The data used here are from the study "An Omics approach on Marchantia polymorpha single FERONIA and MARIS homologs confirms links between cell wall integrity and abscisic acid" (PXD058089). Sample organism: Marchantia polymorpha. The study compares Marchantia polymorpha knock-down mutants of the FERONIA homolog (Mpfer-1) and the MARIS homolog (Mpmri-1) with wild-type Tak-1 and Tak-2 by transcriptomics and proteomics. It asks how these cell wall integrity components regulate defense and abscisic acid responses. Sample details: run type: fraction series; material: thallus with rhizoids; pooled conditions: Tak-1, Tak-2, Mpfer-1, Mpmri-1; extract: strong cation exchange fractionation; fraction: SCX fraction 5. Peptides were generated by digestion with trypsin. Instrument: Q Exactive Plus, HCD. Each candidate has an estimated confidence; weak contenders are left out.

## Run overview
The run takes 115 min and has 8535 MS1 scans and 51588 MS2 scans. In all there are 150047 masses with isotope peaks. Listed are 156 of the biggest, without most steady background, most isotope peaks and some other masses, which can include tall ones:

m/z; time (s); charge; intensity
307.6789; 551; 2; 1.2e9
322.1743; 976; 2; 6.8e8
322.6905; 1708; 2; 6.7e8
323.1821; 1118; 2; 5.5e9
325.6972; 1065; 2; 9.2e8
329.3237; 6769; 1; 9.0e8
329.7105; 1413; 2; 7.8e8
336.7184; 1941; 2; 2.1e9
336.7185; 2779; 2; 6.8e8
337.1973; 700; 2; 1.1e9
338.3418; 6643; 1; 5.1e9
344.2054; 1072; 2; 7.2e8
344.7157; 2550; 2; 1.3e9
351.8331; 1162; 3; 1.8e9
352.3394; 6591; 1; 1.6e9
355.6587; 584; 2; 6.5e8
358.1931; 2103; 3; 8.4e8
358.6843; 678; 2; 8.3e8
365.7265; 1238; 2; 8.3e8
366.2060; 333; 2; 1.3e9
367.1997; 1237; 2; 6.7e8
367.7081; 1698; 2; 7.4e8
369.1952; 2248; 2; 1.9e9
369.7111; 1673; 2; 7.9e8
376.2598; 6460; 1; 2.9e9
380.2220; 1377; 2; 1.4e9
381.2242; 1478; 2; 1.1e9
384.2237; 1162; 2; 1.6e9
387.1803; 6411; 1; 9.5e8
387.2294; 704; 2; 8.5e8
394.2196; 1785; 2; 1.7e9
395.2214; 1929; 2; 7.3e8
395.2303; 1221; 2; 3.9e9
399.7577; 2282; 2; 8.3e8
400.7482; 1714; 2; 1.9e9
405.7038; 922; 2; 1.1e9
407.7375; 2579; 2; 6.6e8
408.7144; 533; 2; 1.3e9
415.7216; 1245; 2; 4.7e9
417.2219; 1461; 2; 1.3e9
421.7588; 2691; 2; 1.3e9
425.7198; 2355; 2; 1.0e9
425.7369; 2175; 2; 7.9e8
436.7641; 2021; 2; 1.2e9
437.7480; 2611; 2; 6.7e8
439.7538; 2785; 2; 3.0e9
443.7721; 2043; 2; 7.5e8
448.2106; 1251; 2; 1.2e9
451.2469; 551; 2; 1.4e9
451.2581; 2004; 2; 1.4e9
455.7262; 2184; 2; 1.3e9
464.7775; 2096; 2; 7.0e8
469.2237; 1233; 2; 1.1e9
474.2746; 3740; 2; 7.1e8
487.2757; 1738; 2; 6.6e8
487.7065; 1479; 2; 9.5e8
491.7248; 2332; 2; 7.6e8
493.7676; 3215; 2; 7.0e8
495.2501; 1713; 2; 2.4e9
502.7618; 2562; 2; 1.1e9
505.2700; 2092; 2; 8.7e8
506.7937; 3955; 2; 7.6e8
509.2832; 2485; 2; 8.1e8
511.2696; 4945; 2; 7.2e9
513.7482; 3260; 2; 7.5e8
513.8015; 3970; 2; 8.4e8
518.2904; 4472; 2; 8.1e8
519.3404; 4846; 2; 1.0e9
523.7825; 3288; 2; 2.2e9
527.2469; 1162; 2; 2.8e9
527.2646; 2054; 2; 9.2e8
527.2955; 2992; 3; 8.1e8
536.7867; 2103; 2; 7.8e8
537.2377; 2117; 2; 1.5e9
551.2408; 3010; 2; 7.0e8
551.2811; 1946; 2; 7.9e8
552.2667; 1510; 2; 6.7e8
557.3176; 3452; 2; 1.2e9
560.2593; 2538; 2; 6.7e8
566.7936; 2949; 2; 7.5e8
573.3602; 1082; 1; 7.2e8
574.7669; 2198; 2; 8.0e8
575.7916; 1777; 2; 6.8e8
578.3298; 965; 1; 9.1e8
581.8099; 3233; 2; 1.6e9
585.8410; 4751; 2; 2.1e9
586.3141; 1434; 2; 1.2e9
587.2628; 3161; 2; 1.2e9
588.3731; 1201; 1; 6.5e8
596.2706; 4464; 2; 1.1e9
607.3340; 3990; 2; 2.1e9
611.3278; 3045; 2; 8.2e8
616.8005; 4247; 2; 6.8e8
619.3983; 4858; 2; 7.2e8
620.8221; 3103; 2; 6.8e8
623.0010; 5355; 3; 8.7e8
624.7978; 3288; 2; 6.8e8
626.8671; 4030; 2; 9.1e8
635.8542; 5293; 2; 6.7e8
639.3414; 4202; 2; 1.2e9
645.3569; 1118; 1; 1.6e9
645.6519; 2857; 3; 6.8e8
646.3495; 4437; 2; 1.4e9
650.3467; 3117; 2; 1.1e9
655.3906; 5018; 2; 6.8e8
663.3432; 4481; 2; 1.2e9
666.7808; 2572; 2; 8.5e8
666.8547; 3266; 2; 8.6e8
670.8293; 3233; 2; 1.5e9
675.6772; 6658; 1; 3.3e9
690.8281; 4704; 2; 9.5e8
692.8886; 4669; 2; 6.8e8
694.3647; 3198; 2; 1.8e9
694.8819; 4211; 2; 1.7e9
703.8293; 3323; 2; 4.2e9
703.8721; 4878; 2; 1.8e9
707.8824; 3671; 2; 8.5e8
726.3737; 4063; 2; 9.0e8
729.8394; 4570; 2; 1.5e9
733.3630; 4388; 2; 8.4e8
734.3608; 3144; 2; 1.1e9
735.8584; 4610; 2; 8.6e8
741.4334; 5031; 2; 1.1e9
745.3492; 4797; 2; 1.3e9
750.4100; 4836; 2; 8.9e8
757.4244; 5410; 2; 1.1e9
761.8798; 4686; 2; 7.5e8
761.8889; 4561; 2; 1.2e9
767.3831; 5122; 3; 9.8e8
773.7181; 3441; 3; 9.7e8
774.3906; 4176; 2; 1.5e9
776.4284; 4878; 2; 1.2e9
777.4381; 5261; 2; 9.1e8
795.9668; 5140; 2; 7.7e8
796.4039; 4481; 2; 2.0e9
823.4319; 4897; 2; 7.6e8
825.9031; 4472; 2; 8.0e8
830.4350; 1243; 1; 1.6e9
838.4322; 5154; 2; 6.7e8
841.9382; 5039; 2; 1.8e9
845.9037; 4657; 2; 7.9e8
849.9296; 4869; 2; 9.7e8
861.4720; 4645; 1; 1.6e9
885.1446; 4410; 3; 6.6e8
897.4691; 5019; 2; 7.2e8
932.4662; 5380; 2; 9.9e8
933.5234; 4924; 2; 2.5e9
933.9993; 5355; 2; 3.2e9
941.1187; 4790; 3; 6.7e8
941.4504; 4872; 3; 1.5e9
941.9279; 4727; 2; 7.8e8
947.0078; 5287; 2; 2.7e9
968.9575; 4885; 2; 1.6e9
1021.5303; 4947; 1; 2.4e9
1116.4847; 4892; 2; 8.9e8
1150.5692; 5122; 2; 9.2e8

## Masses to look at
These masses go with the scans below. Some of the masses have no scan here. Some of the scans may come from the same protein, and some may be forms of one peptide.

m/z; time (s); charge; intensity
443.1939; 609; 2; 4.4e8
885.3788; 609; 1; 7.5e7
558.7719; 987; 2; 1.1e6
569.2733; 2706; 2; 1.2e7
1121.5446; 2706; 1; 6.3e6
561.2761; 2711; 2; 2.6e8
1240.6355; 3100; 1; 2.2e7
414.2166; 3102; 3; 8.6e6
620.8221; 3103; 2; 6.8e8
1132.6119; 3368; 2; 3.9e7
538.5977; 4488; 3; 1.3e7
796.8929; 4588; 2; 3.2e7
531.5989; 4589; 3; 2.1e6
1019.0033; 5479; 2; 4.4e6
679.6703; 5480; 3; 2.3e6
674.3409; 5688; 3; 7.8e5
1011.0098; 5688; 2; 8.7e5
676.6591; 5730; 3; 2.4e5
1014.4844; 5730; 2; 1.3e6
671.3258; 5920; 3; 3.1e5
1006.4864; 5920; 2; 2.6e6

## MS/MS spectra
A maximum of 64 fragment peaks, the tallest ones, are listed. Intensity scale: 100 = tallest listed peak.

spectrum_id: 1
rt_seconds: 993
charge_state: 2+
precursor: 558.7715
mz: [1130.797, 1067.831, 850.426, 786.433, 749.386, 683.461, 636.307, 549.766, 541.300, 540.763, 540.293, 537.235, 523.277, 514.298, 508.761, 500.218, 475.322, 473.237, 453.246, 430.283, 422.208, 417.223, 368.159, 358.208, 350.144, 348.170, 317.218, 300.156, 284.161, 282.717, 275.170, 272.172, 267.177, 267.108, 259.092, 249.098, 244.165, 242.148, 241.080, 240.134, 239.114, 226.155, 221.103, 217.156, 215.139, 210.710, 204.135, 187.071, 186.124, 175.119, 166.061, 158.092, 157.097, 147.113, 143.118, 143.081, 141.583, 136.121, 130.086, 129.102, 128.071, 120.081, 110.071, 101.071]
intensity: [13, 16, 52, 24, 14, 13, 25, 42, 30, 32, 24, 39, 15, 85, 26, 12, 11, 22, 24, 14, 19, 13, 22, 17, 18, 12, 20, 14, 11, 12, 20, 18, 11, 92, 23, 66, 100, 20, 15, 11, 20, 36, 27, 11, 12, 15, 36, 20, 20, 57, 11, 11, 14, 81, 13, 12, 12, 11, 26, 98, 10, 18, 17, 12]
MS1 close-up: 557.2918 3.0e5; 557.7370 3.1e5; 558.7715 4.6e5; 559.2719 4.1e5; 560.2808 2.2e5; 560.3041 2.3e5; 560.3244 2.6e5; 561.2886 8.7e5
Explained peaks: [(147.113, "y1 +K"), (204.135, "y2 +G"), (275.170, "y3 +A"), (422.208, "y4 +M[+15.9949]"), (537.235, "y5 +N[+0.9840]"), (636.307, "y6 +V"), (749.386, "y7 +L"), (850.426, "y8 +T"), (267.108, "b2 +EH"), (368.159, "b3 +T"), (348.170, "b6++ +LVN[+0.9840]"), (129.102, "y1-H2O"), (130.086, "y1-NH3"), (186.124, "y2-H2O"), (358.208, "y4-CH4SO"), (473.237, "y5-CH4SO"), (786.433, "y8-CH4SO"), (249.098, "b2-H2O"), (350.144, "b3-H2O"), (239.114, "a2"), (549.766, "precursor-H2O++"), (110.071, "immonium H")]
Putative peptide: EHTLVN[+0.9840]M[+15.9949]AGK (firm)
Source protein: carbonic anhydrase (AXG93_1865s1160, A0A176WG83)

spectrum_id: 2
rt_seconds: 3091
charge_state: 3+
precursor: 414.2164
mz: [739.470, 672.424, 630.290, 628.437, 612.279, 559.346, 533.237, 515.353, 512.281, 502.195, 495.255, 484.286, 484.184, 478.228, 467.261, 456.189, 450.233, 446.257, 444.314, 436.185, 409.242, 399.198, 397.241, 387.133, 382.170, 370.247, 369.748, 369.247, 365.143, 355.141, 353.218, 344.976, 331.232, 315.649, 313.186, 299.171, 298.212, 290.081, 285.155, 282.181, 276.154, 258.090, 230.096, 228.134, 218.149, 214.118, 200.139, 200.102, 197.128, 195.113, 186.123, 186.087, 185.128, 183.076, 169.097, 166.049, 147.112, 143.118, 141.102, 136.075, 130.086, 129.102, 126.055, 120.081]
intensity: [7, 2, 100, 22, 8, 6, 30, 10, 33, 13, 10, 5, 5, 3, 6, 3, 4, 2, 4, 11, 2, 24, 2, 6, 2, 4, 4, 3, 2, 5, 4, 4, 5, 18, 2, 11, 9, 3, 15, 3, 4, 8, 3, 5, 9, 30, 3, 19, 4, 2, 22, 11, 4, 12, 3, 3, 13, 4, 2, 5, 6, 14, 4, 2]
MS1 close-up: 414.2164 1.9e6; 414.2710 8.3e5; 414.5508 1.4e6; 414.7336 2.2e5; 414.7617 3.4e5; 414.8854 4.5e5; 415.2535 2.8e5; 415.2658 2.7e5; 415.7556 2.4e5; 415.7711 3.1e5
Explained peaks: [(147.112, "y1 +K"), (276.154, "y2 +E"), (436.185, "y3 +C[+57.0215]"), (533.237, "y4 +P"), (630.290, "y5 +P"), (315.649, "y5++"), (214.118, "b2 +NV"), (285.155, "b3 +A"), (399.198, "b4 +N"), (512.281, "b5 +L"), (129.102, "y1-H2O"), (130.086, "y1-NH3"), (612.279, "y5-H2O"), (382.170, "b4-NH3"), (495.255, "b5-NH3"), (186.123, "a2"), (484.286, "a5"), (186.087, "int AN"), (195.113, "int PP"), (197.128, "int VP"), (200.139, "int NL-CO"), (228.134, "int NL"), (230.096, "int PC[+57.0215]-CO"), (258.090, "int PC[+57.0215]"), (290.081, "int C[+57.0215]E"), (299.171, "int ANL"), (355.141, "int PPC[+57.0215]"), (387.133, "int PC[+57.0215]E"), (484.184, "int PPC[+57.0215]E")]
Putative peptide: NVANLVPPC[+57.0215]EK (firm)
Source protein: carbonic anhydrase (AXG93_1865s1160, A0A176WG83)

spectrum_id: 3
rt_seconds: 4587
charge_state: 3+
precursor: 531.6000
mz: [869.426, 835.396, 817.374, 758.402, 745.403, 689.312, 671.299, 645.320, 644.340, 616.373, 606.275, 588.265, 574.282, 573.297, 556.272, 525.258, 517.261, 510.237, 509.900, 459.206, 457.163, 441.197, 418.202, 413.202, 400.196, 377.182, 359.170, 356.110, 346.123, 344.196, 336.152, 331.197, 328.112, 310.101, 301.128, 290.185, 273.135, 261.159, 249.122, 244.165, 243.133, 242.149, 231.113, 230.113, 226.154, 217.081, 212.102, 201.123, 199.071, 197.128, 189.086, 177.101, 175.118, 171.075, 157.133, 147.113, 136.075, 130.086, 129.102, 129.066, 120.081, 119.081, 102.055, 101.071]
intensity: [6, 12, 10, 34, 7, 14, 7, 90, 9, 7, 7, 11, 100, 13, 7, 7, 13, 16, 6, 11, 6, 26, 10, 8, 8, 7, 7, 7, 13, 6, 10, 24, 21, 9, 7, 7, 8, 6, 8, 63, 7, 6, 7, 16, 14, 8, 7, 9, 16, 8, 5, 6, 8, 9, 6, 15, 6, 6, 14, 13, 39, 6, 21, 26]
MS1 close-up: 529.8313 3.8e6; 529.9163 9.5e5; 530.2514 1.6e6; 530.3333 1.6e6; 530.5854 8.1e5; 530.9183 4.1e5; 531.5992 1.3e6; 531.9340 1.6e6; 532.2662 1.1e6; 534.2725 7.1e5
Explained peaks: [(147.113, "y1 +K"), (244.165, "y2 +P"), (331.197, "y3 +S"), (517.261, "y5 +GQ[+0.9840]"), (574.282, "y6 +G"), (645.320, "y7 +A"), (758.402, "y8 +L"), (217.081, "b2 +ES"), (346.123, "b3 +E"), (459.206, "b4 +L"), (606.275, "b5 +F"), (129.102, "y1-H2O"), (130.086, "y1-NH3"), (226.154, "y2-H2O"), (556.272, "y6-H2O"), (199.071, "b2-H2O"), (328.112, "b3-H2O"), (441.197, "b4-H2O"), (588.265, "b5-H2O"), (689.312, "b6-H2O"), (817.374, "b7-H2O"), (102.055, "a1"), (189.086, "a2"), (129.066, "int AG"), (212.102, "int TQ-H2O"), (230.113, "int TQ"), (231.113, "int FT-H2O"), (242.149, "int QL"), (243.133, "int EL"), (249.122, "int FT"), (261.159, "int LF"), (359.170, "int FTQ-H2O"), (377.182, "int FTQ"), (101.071, "immonium Q"), (120.081, "immonium F")]
Putative peptide: ESELFTQLAGGQ[+0.9840]SPK (good)
Source protein: carbonic anhydrase (AXG93_1865s1160, A0A176WG83)

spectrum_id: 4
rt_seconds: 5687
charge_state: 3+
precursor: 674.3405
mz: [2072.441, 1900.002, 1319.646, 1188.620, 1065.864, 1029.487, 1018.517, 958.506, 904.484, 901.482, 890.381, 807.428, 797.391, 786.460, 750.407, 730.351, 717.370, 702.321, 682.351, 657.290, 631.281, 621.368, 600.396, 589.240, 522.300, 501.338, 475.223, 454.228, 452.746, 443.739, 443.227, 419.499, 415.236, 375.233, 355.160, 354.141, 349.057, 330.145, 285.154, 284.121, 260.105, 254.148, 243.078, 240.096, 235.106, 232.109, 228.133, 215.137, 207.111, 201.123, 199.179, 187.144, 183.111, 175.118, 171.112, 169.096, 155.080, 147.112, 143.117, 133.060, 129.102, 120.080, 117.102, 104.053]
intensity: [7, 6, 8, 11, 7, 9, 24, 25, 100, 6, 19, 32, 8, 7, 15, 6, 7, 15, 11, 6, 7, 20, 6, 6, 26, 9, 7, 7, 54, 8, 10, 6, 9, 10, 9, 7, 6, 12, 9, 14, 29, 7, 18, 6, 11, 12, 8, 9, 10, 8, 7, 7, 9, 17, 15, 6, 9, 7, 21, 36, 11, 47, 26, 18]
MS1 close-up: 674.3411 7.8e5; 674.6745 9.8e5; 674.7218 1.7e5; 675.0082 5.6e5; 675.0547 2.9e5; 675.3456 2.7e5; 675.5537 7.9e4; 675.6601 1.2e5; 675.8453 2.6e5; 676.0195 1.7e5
Explained peaks: [(175.118, "y1 +R"), (375.233, "y3 +TV"), (522.300, "y4 +F"), (621.368, "y5 +V"), (750.407, "y6 +E"), (807.428, "y7 +G"), (904.484, "y8 +P"), (452.746, "y8++"), (1018.517, "y9 +N"), (1188.620, "y11 +GL"), (1319.646, "y12 +M"), (260.105, "b2 +VC[+57.0215]"), (589.240, "b5 +PTM"), (702.321, "b6 +L"), (890.381, "b8 +MG"), (443.739, "y8-H2O++"), (232.109, "a2"), (143.117, "int GL-CO"), (155.080, "int PG"), (171.112, "int GL"), (183.111, "int TV-H2O"), (201.123, "int TV"), (228.133, "int LN"), (284.121, "int PGE"), (285.154, "int GLN"), (330.145, "int PTM"), (415.236, "int LMGL"), (443.227, "int PTML"), (104.053, "immonium M"), (120.080, "immonium F")]
Putative peptide: VC[+57.0215]PTMLMGLNPGEVFTVR (firm)
Source protein: carbonic anhydrase (AXG93_1865s1160, A0A176WG83)

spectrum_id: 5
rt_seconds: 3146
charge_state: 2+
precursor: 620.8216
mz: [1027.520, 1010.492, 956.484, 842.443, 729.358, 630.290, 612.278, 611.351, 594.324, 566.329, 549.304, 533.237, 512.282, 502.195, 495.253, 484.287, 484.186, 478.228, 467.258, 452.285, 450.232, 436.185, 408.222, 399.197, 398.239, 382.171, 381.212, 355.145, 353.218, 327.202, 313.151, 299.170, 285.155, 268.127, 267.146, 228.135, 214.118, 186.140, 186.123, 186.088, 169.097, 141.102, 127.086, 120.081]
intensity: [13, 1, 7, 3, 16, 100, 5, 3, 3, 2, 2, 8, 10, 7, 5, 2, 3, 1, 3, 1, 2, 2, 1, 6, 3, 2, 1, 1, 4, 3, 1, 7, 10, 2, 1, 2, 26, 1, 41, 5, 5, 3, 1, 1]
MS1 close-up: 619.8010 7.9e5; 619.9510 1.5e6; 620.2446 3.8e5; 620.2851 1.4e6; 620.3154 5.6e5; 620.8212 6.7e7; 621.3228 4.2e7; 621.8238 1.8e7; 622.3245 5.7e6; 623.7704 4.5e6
The same neutral mass as scan 2, at another charge. Shared peaks include scan 2's b2, b3, b4, b5, y3, y4 and y5.
Explained peaks: [(436.185, "y3 +C[+57.0215]EK"), (533.237, "y4 +P"), (630.290, "y5 +P"), (729.358, "y6 +V"), (842.443, "y7 +L"), (956.484, "y8 +N"), (1027.520, "y9 +A"), (214.118, "b2 +NV"), (285.155, "b3 +A"), (399.197, "b4 +N"), (512.282, "b5 +L"), (611.351, "b6 +V"), (612.278, "y5-H2O"), (1010.492, "y9-NH3"), (267.146, "b3-H2O"), (268.127, "b3-NH3"), (382.171, "b4-NH3"), (495.253, "b5-NH3"), (594.324, "b6-NH3"), (186.123, "a2"), (484.287, "a5"), (186.088, "int AN"), (228.135, "int NL"), (299.170, "int ANL"), (327.202, "int NLV"), (355.145, "int PPC[+57.0215]"), (398.239, "int VANL"), (484.186, "int PPC[+57.0215]E")]
Putative peptide: NVANLVPPC[+57.0215]EK (firm)
Source protein: carbonic anhydrase (AXG93_1865s1160, A0A176WG83)

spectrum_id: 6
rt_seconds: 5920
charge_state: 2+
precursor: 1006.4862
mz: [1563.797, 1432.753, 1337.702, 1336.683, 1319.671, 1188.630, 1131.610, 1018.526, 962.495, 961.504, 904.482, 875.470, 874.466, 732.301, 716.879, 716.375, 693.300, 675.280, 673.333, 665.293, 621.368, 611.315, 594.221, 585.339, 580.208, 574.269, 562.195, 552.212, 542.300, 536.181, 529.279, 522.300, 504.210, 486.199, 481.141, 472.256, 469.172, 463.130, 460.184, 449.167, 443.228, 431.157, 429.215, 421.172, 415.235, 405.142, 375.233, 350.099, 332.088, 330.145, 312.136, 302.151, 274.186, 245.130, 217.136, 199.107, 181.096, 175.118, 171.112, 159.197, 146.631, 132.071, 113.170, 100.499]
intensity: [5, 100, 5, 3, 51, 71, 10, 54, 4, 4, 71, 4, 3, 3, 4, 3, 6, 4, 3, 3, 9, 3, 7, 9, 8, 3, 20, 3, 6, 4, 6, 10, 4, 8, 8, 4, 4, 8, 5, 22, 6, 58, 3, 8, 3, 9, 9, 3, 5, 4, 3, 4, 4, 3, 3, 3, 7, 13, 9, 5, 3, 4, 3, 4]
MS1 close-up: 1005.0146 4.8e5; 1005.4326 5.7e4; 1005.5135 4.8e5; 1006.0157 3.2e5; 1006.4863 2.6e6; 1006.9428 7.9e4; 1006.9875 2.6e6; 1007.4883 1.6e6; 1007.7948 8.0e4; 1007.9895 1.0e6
Compared with scan 4, this peptide measures about 9.04 Da lighter. Recurring here: scan 4's y1, y3, y4, y5, y8, y9, y11 and y12. Shifted by that mass: that scan's b5 to 580.208.
Explained peaks: [(175.118, "y1 +R"), (274.186, "y2 +V"), (375.233, "y3 +T"), (522.300, "y4 +F"), (621.368, "y5 +V"), (904.482, "y8 +PGE"), (1018.526, "y9 +N"), (1131.610, "y10 +L"), (1188.630, "y11 +G"), (1319.671, "y12 +M"), (1432.753, "y13 +L"), (716.879, "y13++"), (1563.797, "y14 +M"), (449.167, "b4"), (580.208, "b5 +M"), (431.157, "b4-H2O"), (562.195, "b5-H2O"), (675.280, "b6-H2O"), (421.172, "a4"), (552.212, "a5"), (171.112, "int GL"), (181.096, "int PT-H2O"), (199.107, "int PT"), (217.136, "int ML-CO"), (245.130, "int ML"), (302.151, "int LMG"), (312.136, "int PTM-H2O"), (330.145, "int PTM"), (332.088, "int C[+47.9847]PT-H2O"), (350.099, "int C[+47.9847]PT"), (415.235, "int LMGL"), (443.228, "int PTML"), (481.141, "int C[+47.9847]PTM"), (574.269, "int PTMLM")]
Putative peptide: VC[+47.9847]PTMLMGLNPGEVFTVR (good)
Source protein: carbonic anhydrase (AXG93_1865s1160, A0A176WG83)

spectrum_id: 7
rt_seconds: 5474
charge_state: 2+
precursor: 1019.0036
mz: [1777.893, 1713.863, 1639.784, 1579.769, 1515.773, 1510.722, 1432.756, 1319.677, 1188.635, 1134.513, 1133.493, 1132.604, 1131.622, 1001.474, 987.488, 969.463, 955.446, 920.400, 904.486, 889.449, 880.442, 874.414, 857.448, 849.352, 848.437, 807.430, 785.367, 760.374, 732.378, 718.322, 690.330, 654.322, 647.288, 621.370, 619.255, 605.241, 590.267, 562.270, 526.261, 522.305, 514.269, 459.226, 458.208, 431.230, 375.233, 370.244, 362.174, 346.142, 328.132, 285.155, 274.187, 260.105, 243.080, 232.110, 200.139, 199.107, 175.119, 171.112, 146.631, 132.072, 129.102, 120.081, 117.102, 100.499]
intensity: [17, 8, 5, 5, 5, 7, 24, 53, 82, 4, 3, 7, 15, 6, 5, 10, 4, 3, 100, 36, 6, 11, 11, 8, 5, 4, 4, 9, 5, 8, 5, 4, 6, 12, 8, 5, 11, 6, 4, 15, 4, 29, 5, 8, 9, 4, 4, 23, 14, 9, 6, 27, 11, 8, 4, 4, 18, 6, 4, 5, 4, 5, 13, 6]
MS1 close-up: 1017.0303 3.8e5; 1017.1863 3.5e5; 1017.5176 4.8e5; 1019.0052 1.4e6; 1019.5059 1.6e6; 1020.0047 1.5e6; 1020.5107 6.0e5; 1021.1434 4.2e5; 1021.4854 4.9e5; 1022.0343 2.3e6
Relative to scan 4, the neutral mass is about 15.99 Da heavier. Shared peaks include scan 4's b2, y1, y3, y4, y5, y7, y8 and y11. Moved by the same mass: scan 4's b5 to 605.241, b6 to 718.322.
Explained peaks: [(175.119, "y1 +R"), (274.187, "y2 +V"), (375.233, "y3 +T"), (522.305, "y4 +F"), (621.370, "y5 +V"), (807.430, "y7 +GE"), (904.486, "y8 +P"), (1131.622, "y10 +LN"), (1188.635, "y11 +G"), (1319.677, "y12 +M"), (1432.756, "y13 +L"), (1777.893, "y16 +PTM[+15.9949]"), (889.449, "y16++"), (969.463, "y17++ +C[+57.0215]"), (260.105, "b2 +VC[+57.0215]"), (458.208, "b4 +PT"), (605.241, "b5 +M[+15.9949]"), (718.322, "b6 +L"), (857.448, "y16-CH4SO++"), (880.442, "y16-H2O++"), (654.322, "b6-CH4SO"), (785.367, "b7-CH4SO"), (232.110, "a2"), (690.330, "a6"), (171.112, "int GL"), (199.107, "int PT"), (285.155, "int GLN"), (328.132, "int PTM[+15.9949]-H2O"), (346.142, "int PTM[+15.9949]"), (362.174, "int TM[+15.9949]L"), (459.226, "int PTM[+15.9949]L"), (590.267, "int PTM[+15.9949]LM"), (647.288, "int PTM[+15.9949]LMG"), (120.081, "immonium F")]
Putative peptide: VC[+57.0215]PTM[+15.9949]LMGLNPGEVFTVR (firm)
Source protein: carbonic anhydrase (AXG93_1865s1160, A0A176WG83)

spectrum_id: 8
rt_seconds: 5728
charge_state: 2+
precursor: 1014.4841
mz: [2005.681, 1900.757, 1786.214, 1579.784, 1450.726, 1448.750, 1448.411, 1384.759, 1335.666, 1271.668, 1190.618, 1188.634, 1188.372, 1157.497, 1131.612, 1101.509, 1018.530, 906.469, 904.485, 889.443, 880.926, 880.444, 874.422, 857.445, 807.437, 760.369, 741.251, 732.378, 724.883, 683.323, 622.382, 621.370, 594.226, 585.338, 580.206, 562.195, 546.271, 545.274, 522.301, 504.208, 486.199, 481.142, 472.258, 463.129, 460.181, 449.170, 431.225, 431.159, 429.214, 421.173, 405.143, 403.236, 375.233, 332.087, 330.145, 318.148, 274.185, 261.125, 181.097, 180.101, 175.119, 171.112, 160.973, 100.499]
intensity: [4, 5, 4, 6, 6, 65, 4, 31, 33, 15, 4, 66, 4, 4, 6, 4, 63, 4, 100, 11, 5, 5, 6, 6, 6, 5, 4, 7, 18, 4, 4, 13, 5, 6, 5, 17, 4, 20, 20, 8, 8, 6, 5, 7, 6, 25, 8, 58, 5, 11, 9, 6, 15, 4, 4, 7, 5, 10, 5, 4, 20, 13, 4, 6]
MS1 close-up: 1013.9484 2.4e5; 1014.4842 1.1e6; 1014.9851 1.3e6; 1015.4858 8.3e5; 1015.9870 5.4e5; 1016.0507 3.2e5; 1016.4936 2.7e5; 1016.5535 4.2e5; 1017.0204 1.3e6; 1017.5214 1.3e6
Compared with scan 7, this peptide measures about 9.04 Da lighter. Recurring here: scan 7's y3, y4, y5, y7, y8, y10, y11 and y16++. Moved by the same mass: scan 7's b4 to 449.170.
Explained peaks: [(175.119, "y1 +R"), (274.185, "y2 +V"), (375.233, "y3 +T"), (522.301, "y4 +F"), (621.370, "y5 +V"), (807.437, "y7 +GE"), (904.485, "y8 +P"), (1018.530, "y9 +N"), (1131.612, "y10 +L"), (1188.634, "y11 +G"), (1335.666, "y12 +M[+15.9949]"), (1448.750, "y13 +L"), (724.883, "y13++"), (1579.784, "y14 +M"), (889.443, "y16++ +PT"), (449.170, "b4"), (580.206, "b5 +M"), (1271.668, "y12-CH4SO"), (1384.759, "y13-CH4SO"), (857.445, "y16-CH4SO++"), (880.444, "y16-H2O++"), (880.926, "y16-NH3++"), (431.159, "b4-H2O"), (562.195, "b5-H2O"), (421.173, "a4"), (171.112, "int GL"), (261.125, "int LM[+15.9949]"), (318.148, "int LM[+15.9949]G"), (330.145, "int PTM"), (481.142, "int C[+47.9847]PTM")]
Putative peptide: VC[+47.9847]PTMLM[+15.9949]GLNPGEVFTVR (good)
Source protein: carbonic anhydrase (AXG93_1865s1160, A0A176WG83)

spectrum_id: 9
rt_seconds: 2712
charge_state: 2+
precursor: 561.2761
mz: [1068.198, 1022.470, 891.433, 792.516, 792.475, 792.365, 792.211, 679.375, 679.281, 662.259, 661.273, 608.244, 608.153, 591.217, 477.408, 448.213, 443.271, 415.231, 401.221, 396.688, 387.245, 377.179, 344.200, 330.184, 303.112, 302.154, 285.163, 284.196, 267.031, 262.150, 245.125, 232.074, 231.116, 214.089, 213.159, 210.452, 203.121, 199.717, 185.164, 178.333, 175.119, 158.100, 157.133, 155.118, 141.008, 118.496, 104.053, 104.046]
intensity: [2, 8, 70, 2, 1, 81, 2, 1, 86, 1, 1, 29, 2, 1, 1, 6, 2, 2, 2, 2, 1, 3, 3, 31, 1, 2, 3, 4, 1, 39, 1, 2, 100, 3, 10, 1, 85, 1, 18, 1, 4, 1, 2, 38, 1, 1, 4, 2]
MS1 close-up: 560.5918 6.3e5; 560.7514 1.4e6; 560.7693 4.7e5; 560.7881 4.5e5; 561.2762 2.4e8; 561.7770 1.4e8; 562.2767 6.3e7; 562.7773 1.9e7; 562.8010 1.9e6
Explained peaks: [(175.119, "y1 +R"), (262.150, "y2 +S"), (377.179, "y3 +D"), (448.213, "y4 +A"), (608.244, "y5 +C[+57.0215]"), (679.281, "y6 +A"), (792.365, "y7 +I"), (396.688, "y7++"), (891.433, "y8 +V"), (1022.470, "y9 +M"), (231.116, "b2 +VM"), (330.184, "b3 +V"), (443.271, "b4 +I"), (245.125, "y2-NH3"), (591.217, "y5-NH3"), (661.273, "y6-H2O"), (662.259, "y6-NH3"), (203.121, "a2"), (185.164, "int VI-CO"), (213.159, "int VI"), (232.074, "int AC[+57.0215]"), (284.196, "int VIA"), (303.112, "int AC[+57.0215]A"), (344.200, "int MVI"), (104.053, "immonium M")]
Putative peptide: VMVIAC[+57.0215]ADSR (firm)
Source protein: carbonic anhydrase (AXG93_1865s1160, A0A176WG83)

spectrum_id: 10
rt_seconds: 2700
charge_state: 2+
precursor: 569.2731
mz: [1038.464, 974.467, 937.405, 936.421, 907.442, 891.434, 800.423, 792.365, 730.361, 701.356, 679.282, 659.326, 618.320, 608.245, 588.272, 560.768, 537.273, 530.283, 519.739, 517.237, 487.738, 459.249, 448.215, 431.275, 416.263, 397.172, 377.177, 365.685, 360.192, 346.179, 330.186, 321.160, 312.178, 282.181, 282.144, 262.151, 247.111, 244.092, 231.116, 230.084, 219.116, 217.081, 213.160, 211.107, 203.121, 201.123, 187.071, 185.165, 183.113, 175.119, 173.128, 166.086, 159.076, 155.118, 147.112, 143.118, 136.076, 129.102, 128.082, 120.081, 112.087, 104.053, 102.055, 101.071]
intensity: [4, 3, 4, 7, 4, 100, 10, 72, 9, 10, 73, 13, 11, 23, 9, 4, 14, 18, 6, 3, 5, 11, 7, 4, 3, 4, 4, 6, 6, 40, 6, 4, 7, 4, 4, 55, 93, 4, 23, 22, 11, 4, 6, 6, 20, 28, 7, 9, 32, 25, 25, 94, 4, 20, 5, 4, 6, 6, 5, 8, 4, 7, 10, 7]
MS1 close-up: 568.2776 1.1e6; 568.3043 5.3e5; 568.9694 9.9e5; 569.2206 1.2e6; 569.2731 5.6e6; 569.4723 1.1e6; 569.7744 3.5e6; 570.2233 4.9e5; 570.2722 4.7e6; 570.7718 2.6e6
Relative to scan 9, the neutral mass is about 15.99 Da heavier. Shared peaks include scan 9's y1, y2, y3, y4, y5, y6, y7 and y8. Moved by the same mass: that scan's b2 to 247.111, b3 to 346.179, y9 to 1038.464.
Explained peaks: [(175.119, "y1 +R"), (262.151, "y2 +S"), (377.177, "y3 +D"), (448.215, "y4 +A"), (608.245, "y5 +C[+57.0215]"), (679.282, "y6 +A"), (792.365, "y7 +I"), (891.434, "y8 +V"), (1038.464, "y9 +M[+15.9949]"), (519.739, "y9++"), (247.111, "b2 +VM[+15.9949]"), (346.179, "b3 +V"), (974.467, "y9-CH4SO"), (487.738, "y9-CH4SO++"), (183.113, "b2-CH4SO"), (282.181, "b3-CH4SO"), (219.116, "a2"), (537.273, "precursor-CH4SO++"), (159.076, "int AD-CO"), (185.165, "int VI-CO"), (187.071, "int AD"), (213.160, "int VI"), (360.192, "int M[+15.9949]VI"), (104.053, "immonium M"), (112.087, "immonium R-NH3")]
Putative peptide: VM[+15.9949]VIAC[+57.0215]ADSR (firm)
Source protein: carbonic anhydrase (AXG93_1865s1160, A0A176WG83)

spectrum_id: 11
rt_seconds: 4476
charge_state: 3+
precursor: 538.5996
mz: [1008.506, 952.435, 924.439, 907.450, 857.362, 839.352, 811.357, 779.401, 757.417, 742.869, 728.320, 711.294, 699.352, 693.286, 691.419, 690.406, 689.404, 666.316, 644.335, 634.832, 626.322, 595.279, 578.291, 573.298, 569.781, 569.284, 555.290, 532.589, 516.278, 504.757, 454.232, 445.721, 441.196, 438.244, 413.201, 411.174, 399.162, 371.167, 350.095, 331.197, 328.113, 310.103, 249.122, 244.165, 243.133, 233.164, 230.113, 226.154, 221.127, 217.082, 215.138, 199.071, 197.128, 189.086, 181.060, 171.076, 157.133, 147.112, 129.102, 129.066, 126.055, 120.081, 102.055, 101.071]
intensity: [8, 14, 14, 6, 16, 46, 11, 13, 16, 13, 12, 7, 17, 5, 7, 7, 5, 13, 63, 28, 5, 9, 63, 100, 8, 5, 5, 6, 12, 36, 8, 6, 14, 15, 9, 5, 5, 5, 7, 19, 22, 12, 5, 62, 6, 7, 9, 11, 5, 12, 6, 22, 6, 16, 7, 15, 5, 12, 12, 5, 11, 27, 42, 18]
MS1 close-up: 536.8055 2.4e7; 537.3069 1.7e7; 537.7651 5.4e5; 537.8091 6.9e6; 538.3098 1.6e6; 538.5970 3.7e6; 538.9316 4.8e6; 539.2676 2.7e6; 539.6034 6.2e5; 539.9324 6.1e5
Explained peaks: none made
Putative peptide: no reliable match

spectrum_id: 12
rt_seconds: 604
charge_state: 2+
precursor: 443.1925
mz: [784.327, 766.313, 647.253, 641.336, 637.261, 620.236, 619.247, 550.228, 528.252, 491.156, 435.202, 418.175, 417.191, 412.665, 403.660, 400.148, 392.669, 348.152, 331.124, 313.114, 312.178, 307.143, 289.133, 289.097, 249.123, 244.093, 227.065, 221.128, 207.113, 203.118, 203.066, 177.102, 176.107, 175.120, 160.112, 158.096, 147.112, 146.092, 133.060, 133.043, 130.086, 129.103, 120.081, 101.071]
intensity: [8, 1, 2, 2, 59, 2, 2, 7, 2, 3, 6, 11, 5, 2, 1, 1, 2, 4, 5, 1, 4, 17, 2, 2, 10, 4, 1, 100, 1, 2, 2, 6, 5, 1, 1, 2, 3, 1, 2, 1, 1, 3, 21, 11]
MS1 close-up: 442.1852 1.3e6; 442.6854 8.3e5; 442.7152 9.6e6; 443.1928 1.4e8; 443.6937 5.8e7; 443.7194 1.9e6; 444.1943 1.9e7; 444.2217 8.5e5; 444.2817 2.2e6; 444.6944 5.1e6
Explained peaks: [(147.112, "y1 +K"), (307.143, "y2 +C[+57.0215]"), (435.202, "y3 +Q"), (550.228, "y4 +D"), (637.261, "y5 +S"), (784.327, "y6 +F"), (392.669, "y6++"), (249.123, "b2 +TF"), (129.103, "y1-H2O"), (130.086, "y1-NH3"), (289.133, "y2-H2O"), (417.191, "y3-H2O"), (418.175, "y3-NH3"), (619.247, "y5-H2O"), (620.236, "y5-NH3"), (766.313, "y6-H2O"), (221.128, "a2"), (203.066, "int SD"), (244.093, "int DQ"), (289.097, "int QC[+57.0215]"), (313.114, "int SDQ-H2O"), (331.124, "int SDQ"), (491.156, "int SDQC[+57.0215]"), (101.071, "immonium Q"), (120.081, "immonium F"), (133.043, "immonium C(cam)")]
Putative peptide: TFSDQC[+57.0215]K (firm)
Source protein: carbonic anhydrase (AXG93_1865s1160, A0A176WG83)

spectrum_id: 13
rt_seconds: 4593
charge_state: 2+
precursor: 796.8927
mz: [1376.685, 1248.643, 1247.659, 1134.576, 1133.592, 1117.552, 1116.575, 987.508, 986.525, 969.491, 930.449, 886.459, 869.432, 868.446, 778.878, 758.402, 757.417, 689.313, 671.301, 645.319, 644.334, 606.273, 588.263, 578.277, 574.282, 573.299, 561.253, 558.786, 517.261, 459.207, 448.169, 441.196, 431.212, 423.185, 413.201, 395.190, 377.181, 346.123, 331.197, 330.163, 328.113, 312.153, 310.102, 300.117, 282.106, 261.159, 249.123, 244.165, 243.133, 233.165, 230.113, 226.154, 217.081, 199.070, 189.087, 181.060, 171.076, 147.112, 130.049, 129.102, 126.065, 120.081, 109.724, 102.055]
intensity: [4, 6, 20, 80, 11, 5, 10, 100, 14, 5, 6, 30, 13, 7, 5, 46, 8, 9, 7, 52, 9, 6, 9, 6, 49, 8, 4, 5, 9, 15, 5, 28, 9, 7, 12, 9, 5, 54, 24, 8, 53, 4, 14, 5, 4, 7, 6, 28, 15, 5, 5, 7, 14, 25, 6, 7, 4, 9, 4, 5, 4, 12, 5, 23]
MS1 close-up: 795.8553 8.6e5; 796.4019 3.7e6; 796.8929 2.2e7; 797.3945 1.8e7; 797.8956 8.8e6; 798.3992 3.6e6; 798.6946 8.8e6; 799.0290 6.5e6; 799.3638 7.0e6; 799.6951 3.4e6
The same neutral mass as scan 3, in a different charge state and at about the same time. Shared peaks include that scan's b5, y1, y2, y3, y5, y6, y7 and y8.
Explained peaks: [(147.112, "y1 +K"), (244.165, "y2 +P"), (331.197, "y3 +S"), (517.261, "y5 +GQ[+0.9840]"), (574.282, "y6 +G"), (645.319, "y7 +A"), (758.402, "y8 +L"), (886.459, "y9 +Q"), (987.508, "y10 +T"), (1134.576, "y11 +F"), (1247.659, "y12 +L"), (217.081, "b2 +ES"), (346.123, "b3 +E"), (459.207, "b4 +L"), (606.273, "b5 +F"), (129.102, "y1-H2O"), (226.154, "y2-H2O"), (868.446, "y9-H2O"), (869.432, "y9-NH3"), (969.491, "y10-H2O"), (1116.575, "y11-H2O"), (1117.552, "y11-NH3"), (558.786, "y11-H2O++"), (199.070, "b2-H2O"), (328.113, "b3-H2O"), (441.196, "b4-H2O"), (588.263, "b5-H2O"), (689.313, "b6-H2O"), (930.449, "b8-H2O"), (102.055, "a1"), (189.087, "a2"), (431.212, "a4"), (578.277, "a5"), (230.113, "int TQ"), (233.165, "int LF-CO"), (243.133, "int EL"), (249.123, "int FT"), (261.159, "int LF"), (312.153, "int SEL-H2O"), (330.163, "int SEL"), (377.181, "int FTQ"), (120.081, "immonium F")]
Putative peptide: ESELFTQLAGGQ[+0.9840]SPK (firm)
Source protein: carbonic anhydrase (AXG93_1865s1160, A0A176WG83)

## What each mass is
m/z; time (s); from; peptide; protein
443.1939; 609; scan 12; TFSDQC[+57.0215]K; carbonic anhydrase (A0A176WG83)
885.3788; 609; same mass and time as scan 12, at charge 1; TFSDQC[+57.0215]K; carbonic anhydrase (A0A176WG83)
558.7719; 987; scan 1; EHTLVN[+0.9840]M[+15.9949]AGK; carbonic anhydrase (A0A176WG83)
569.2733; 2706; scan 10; VM[+15.9949]VIAC[+57.0215]ADSR; carbonic anhydrase (A0A176WG83)
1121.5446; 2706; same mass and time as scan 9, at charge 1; VMVIAC[+57.0215]ADSR; carbonic anhydrase (A0A176WG83)
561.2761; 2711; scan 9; VMVIAC[+57.0215]ADSR; carbonic anhydrase (A0A176WG83)
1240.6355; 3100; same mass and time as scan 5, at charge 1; NVANLVPPC[+57.0215]EK; carbonic anhydrase (A0A176WG83)
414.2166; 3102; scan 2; NVANLVPPC[+57.0215]EK; carbonic anhydrase (A0A176WG83)
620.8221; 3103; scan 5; NVANLVPPC[+57.0215]EK; carbonic anhydrase (A0A176WG83)
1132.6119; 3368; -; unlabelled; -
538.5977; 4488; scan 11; unlabelled; -
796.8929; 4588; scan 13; ESELFTQLAGGQ[+0.9840]SPK; carbonic anhydrase (A0A176WG83)
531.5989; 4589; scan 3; ESELFTQLAGGQ[+0.9840]SPK; carbonic anhydrase (A0A176WG83)
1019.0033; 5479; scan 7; VC[+57.0215]PTM[+15.9949]LMGLNPGEVFTVR; carbonic anhydrase (A0A176WG83)
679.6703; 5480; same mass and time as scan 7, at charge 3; VC[+57.0215]PTM[+15.9949]LMGLNPGEVFTVR; carbonic anhydrase (A0A176WG83)
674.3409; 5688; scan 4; VC[+57.0215]PTMLMGLNPGEVFTVR; carbonic anhydrase (A0A176WG83)
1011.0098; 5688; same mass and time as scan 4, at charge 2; VC[+57.0215]PTMLMGLNPGEVFTVR; carbonic anhydrase (A0A176WG83)
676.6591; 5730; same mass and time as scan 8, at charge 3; VC[+47.9847]PTMLM[+15.9949]GLNPGEVFTVR; carbonic anhydrase (A0A176WG83)
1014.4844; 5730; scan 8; VC[+47.9847]PTMLM[+15.9949]GLNPGEVFTVR; carbonic anhydrase (A0A176WG83)
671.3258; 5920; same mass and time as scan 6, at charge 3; VC[+47.9847]PTMLMGLNPGEVFTVR; carbonic anhydrase (A0A176WG83)
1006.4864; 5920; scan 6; VC[+47.9847]PTMLMGLNPGEVFTVR; carbonic anhydrase (A0A176WG83)

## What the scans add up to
- Scans 1, 2, 3, 4, 5, 6, 7, 8, 9, 10, 12 and 13: 6 peptides of carbonic anhydrase (AXG93_1865s1160, A0A176WG83). These scans cover residues 164-217 and 280-296 of its 354 residues.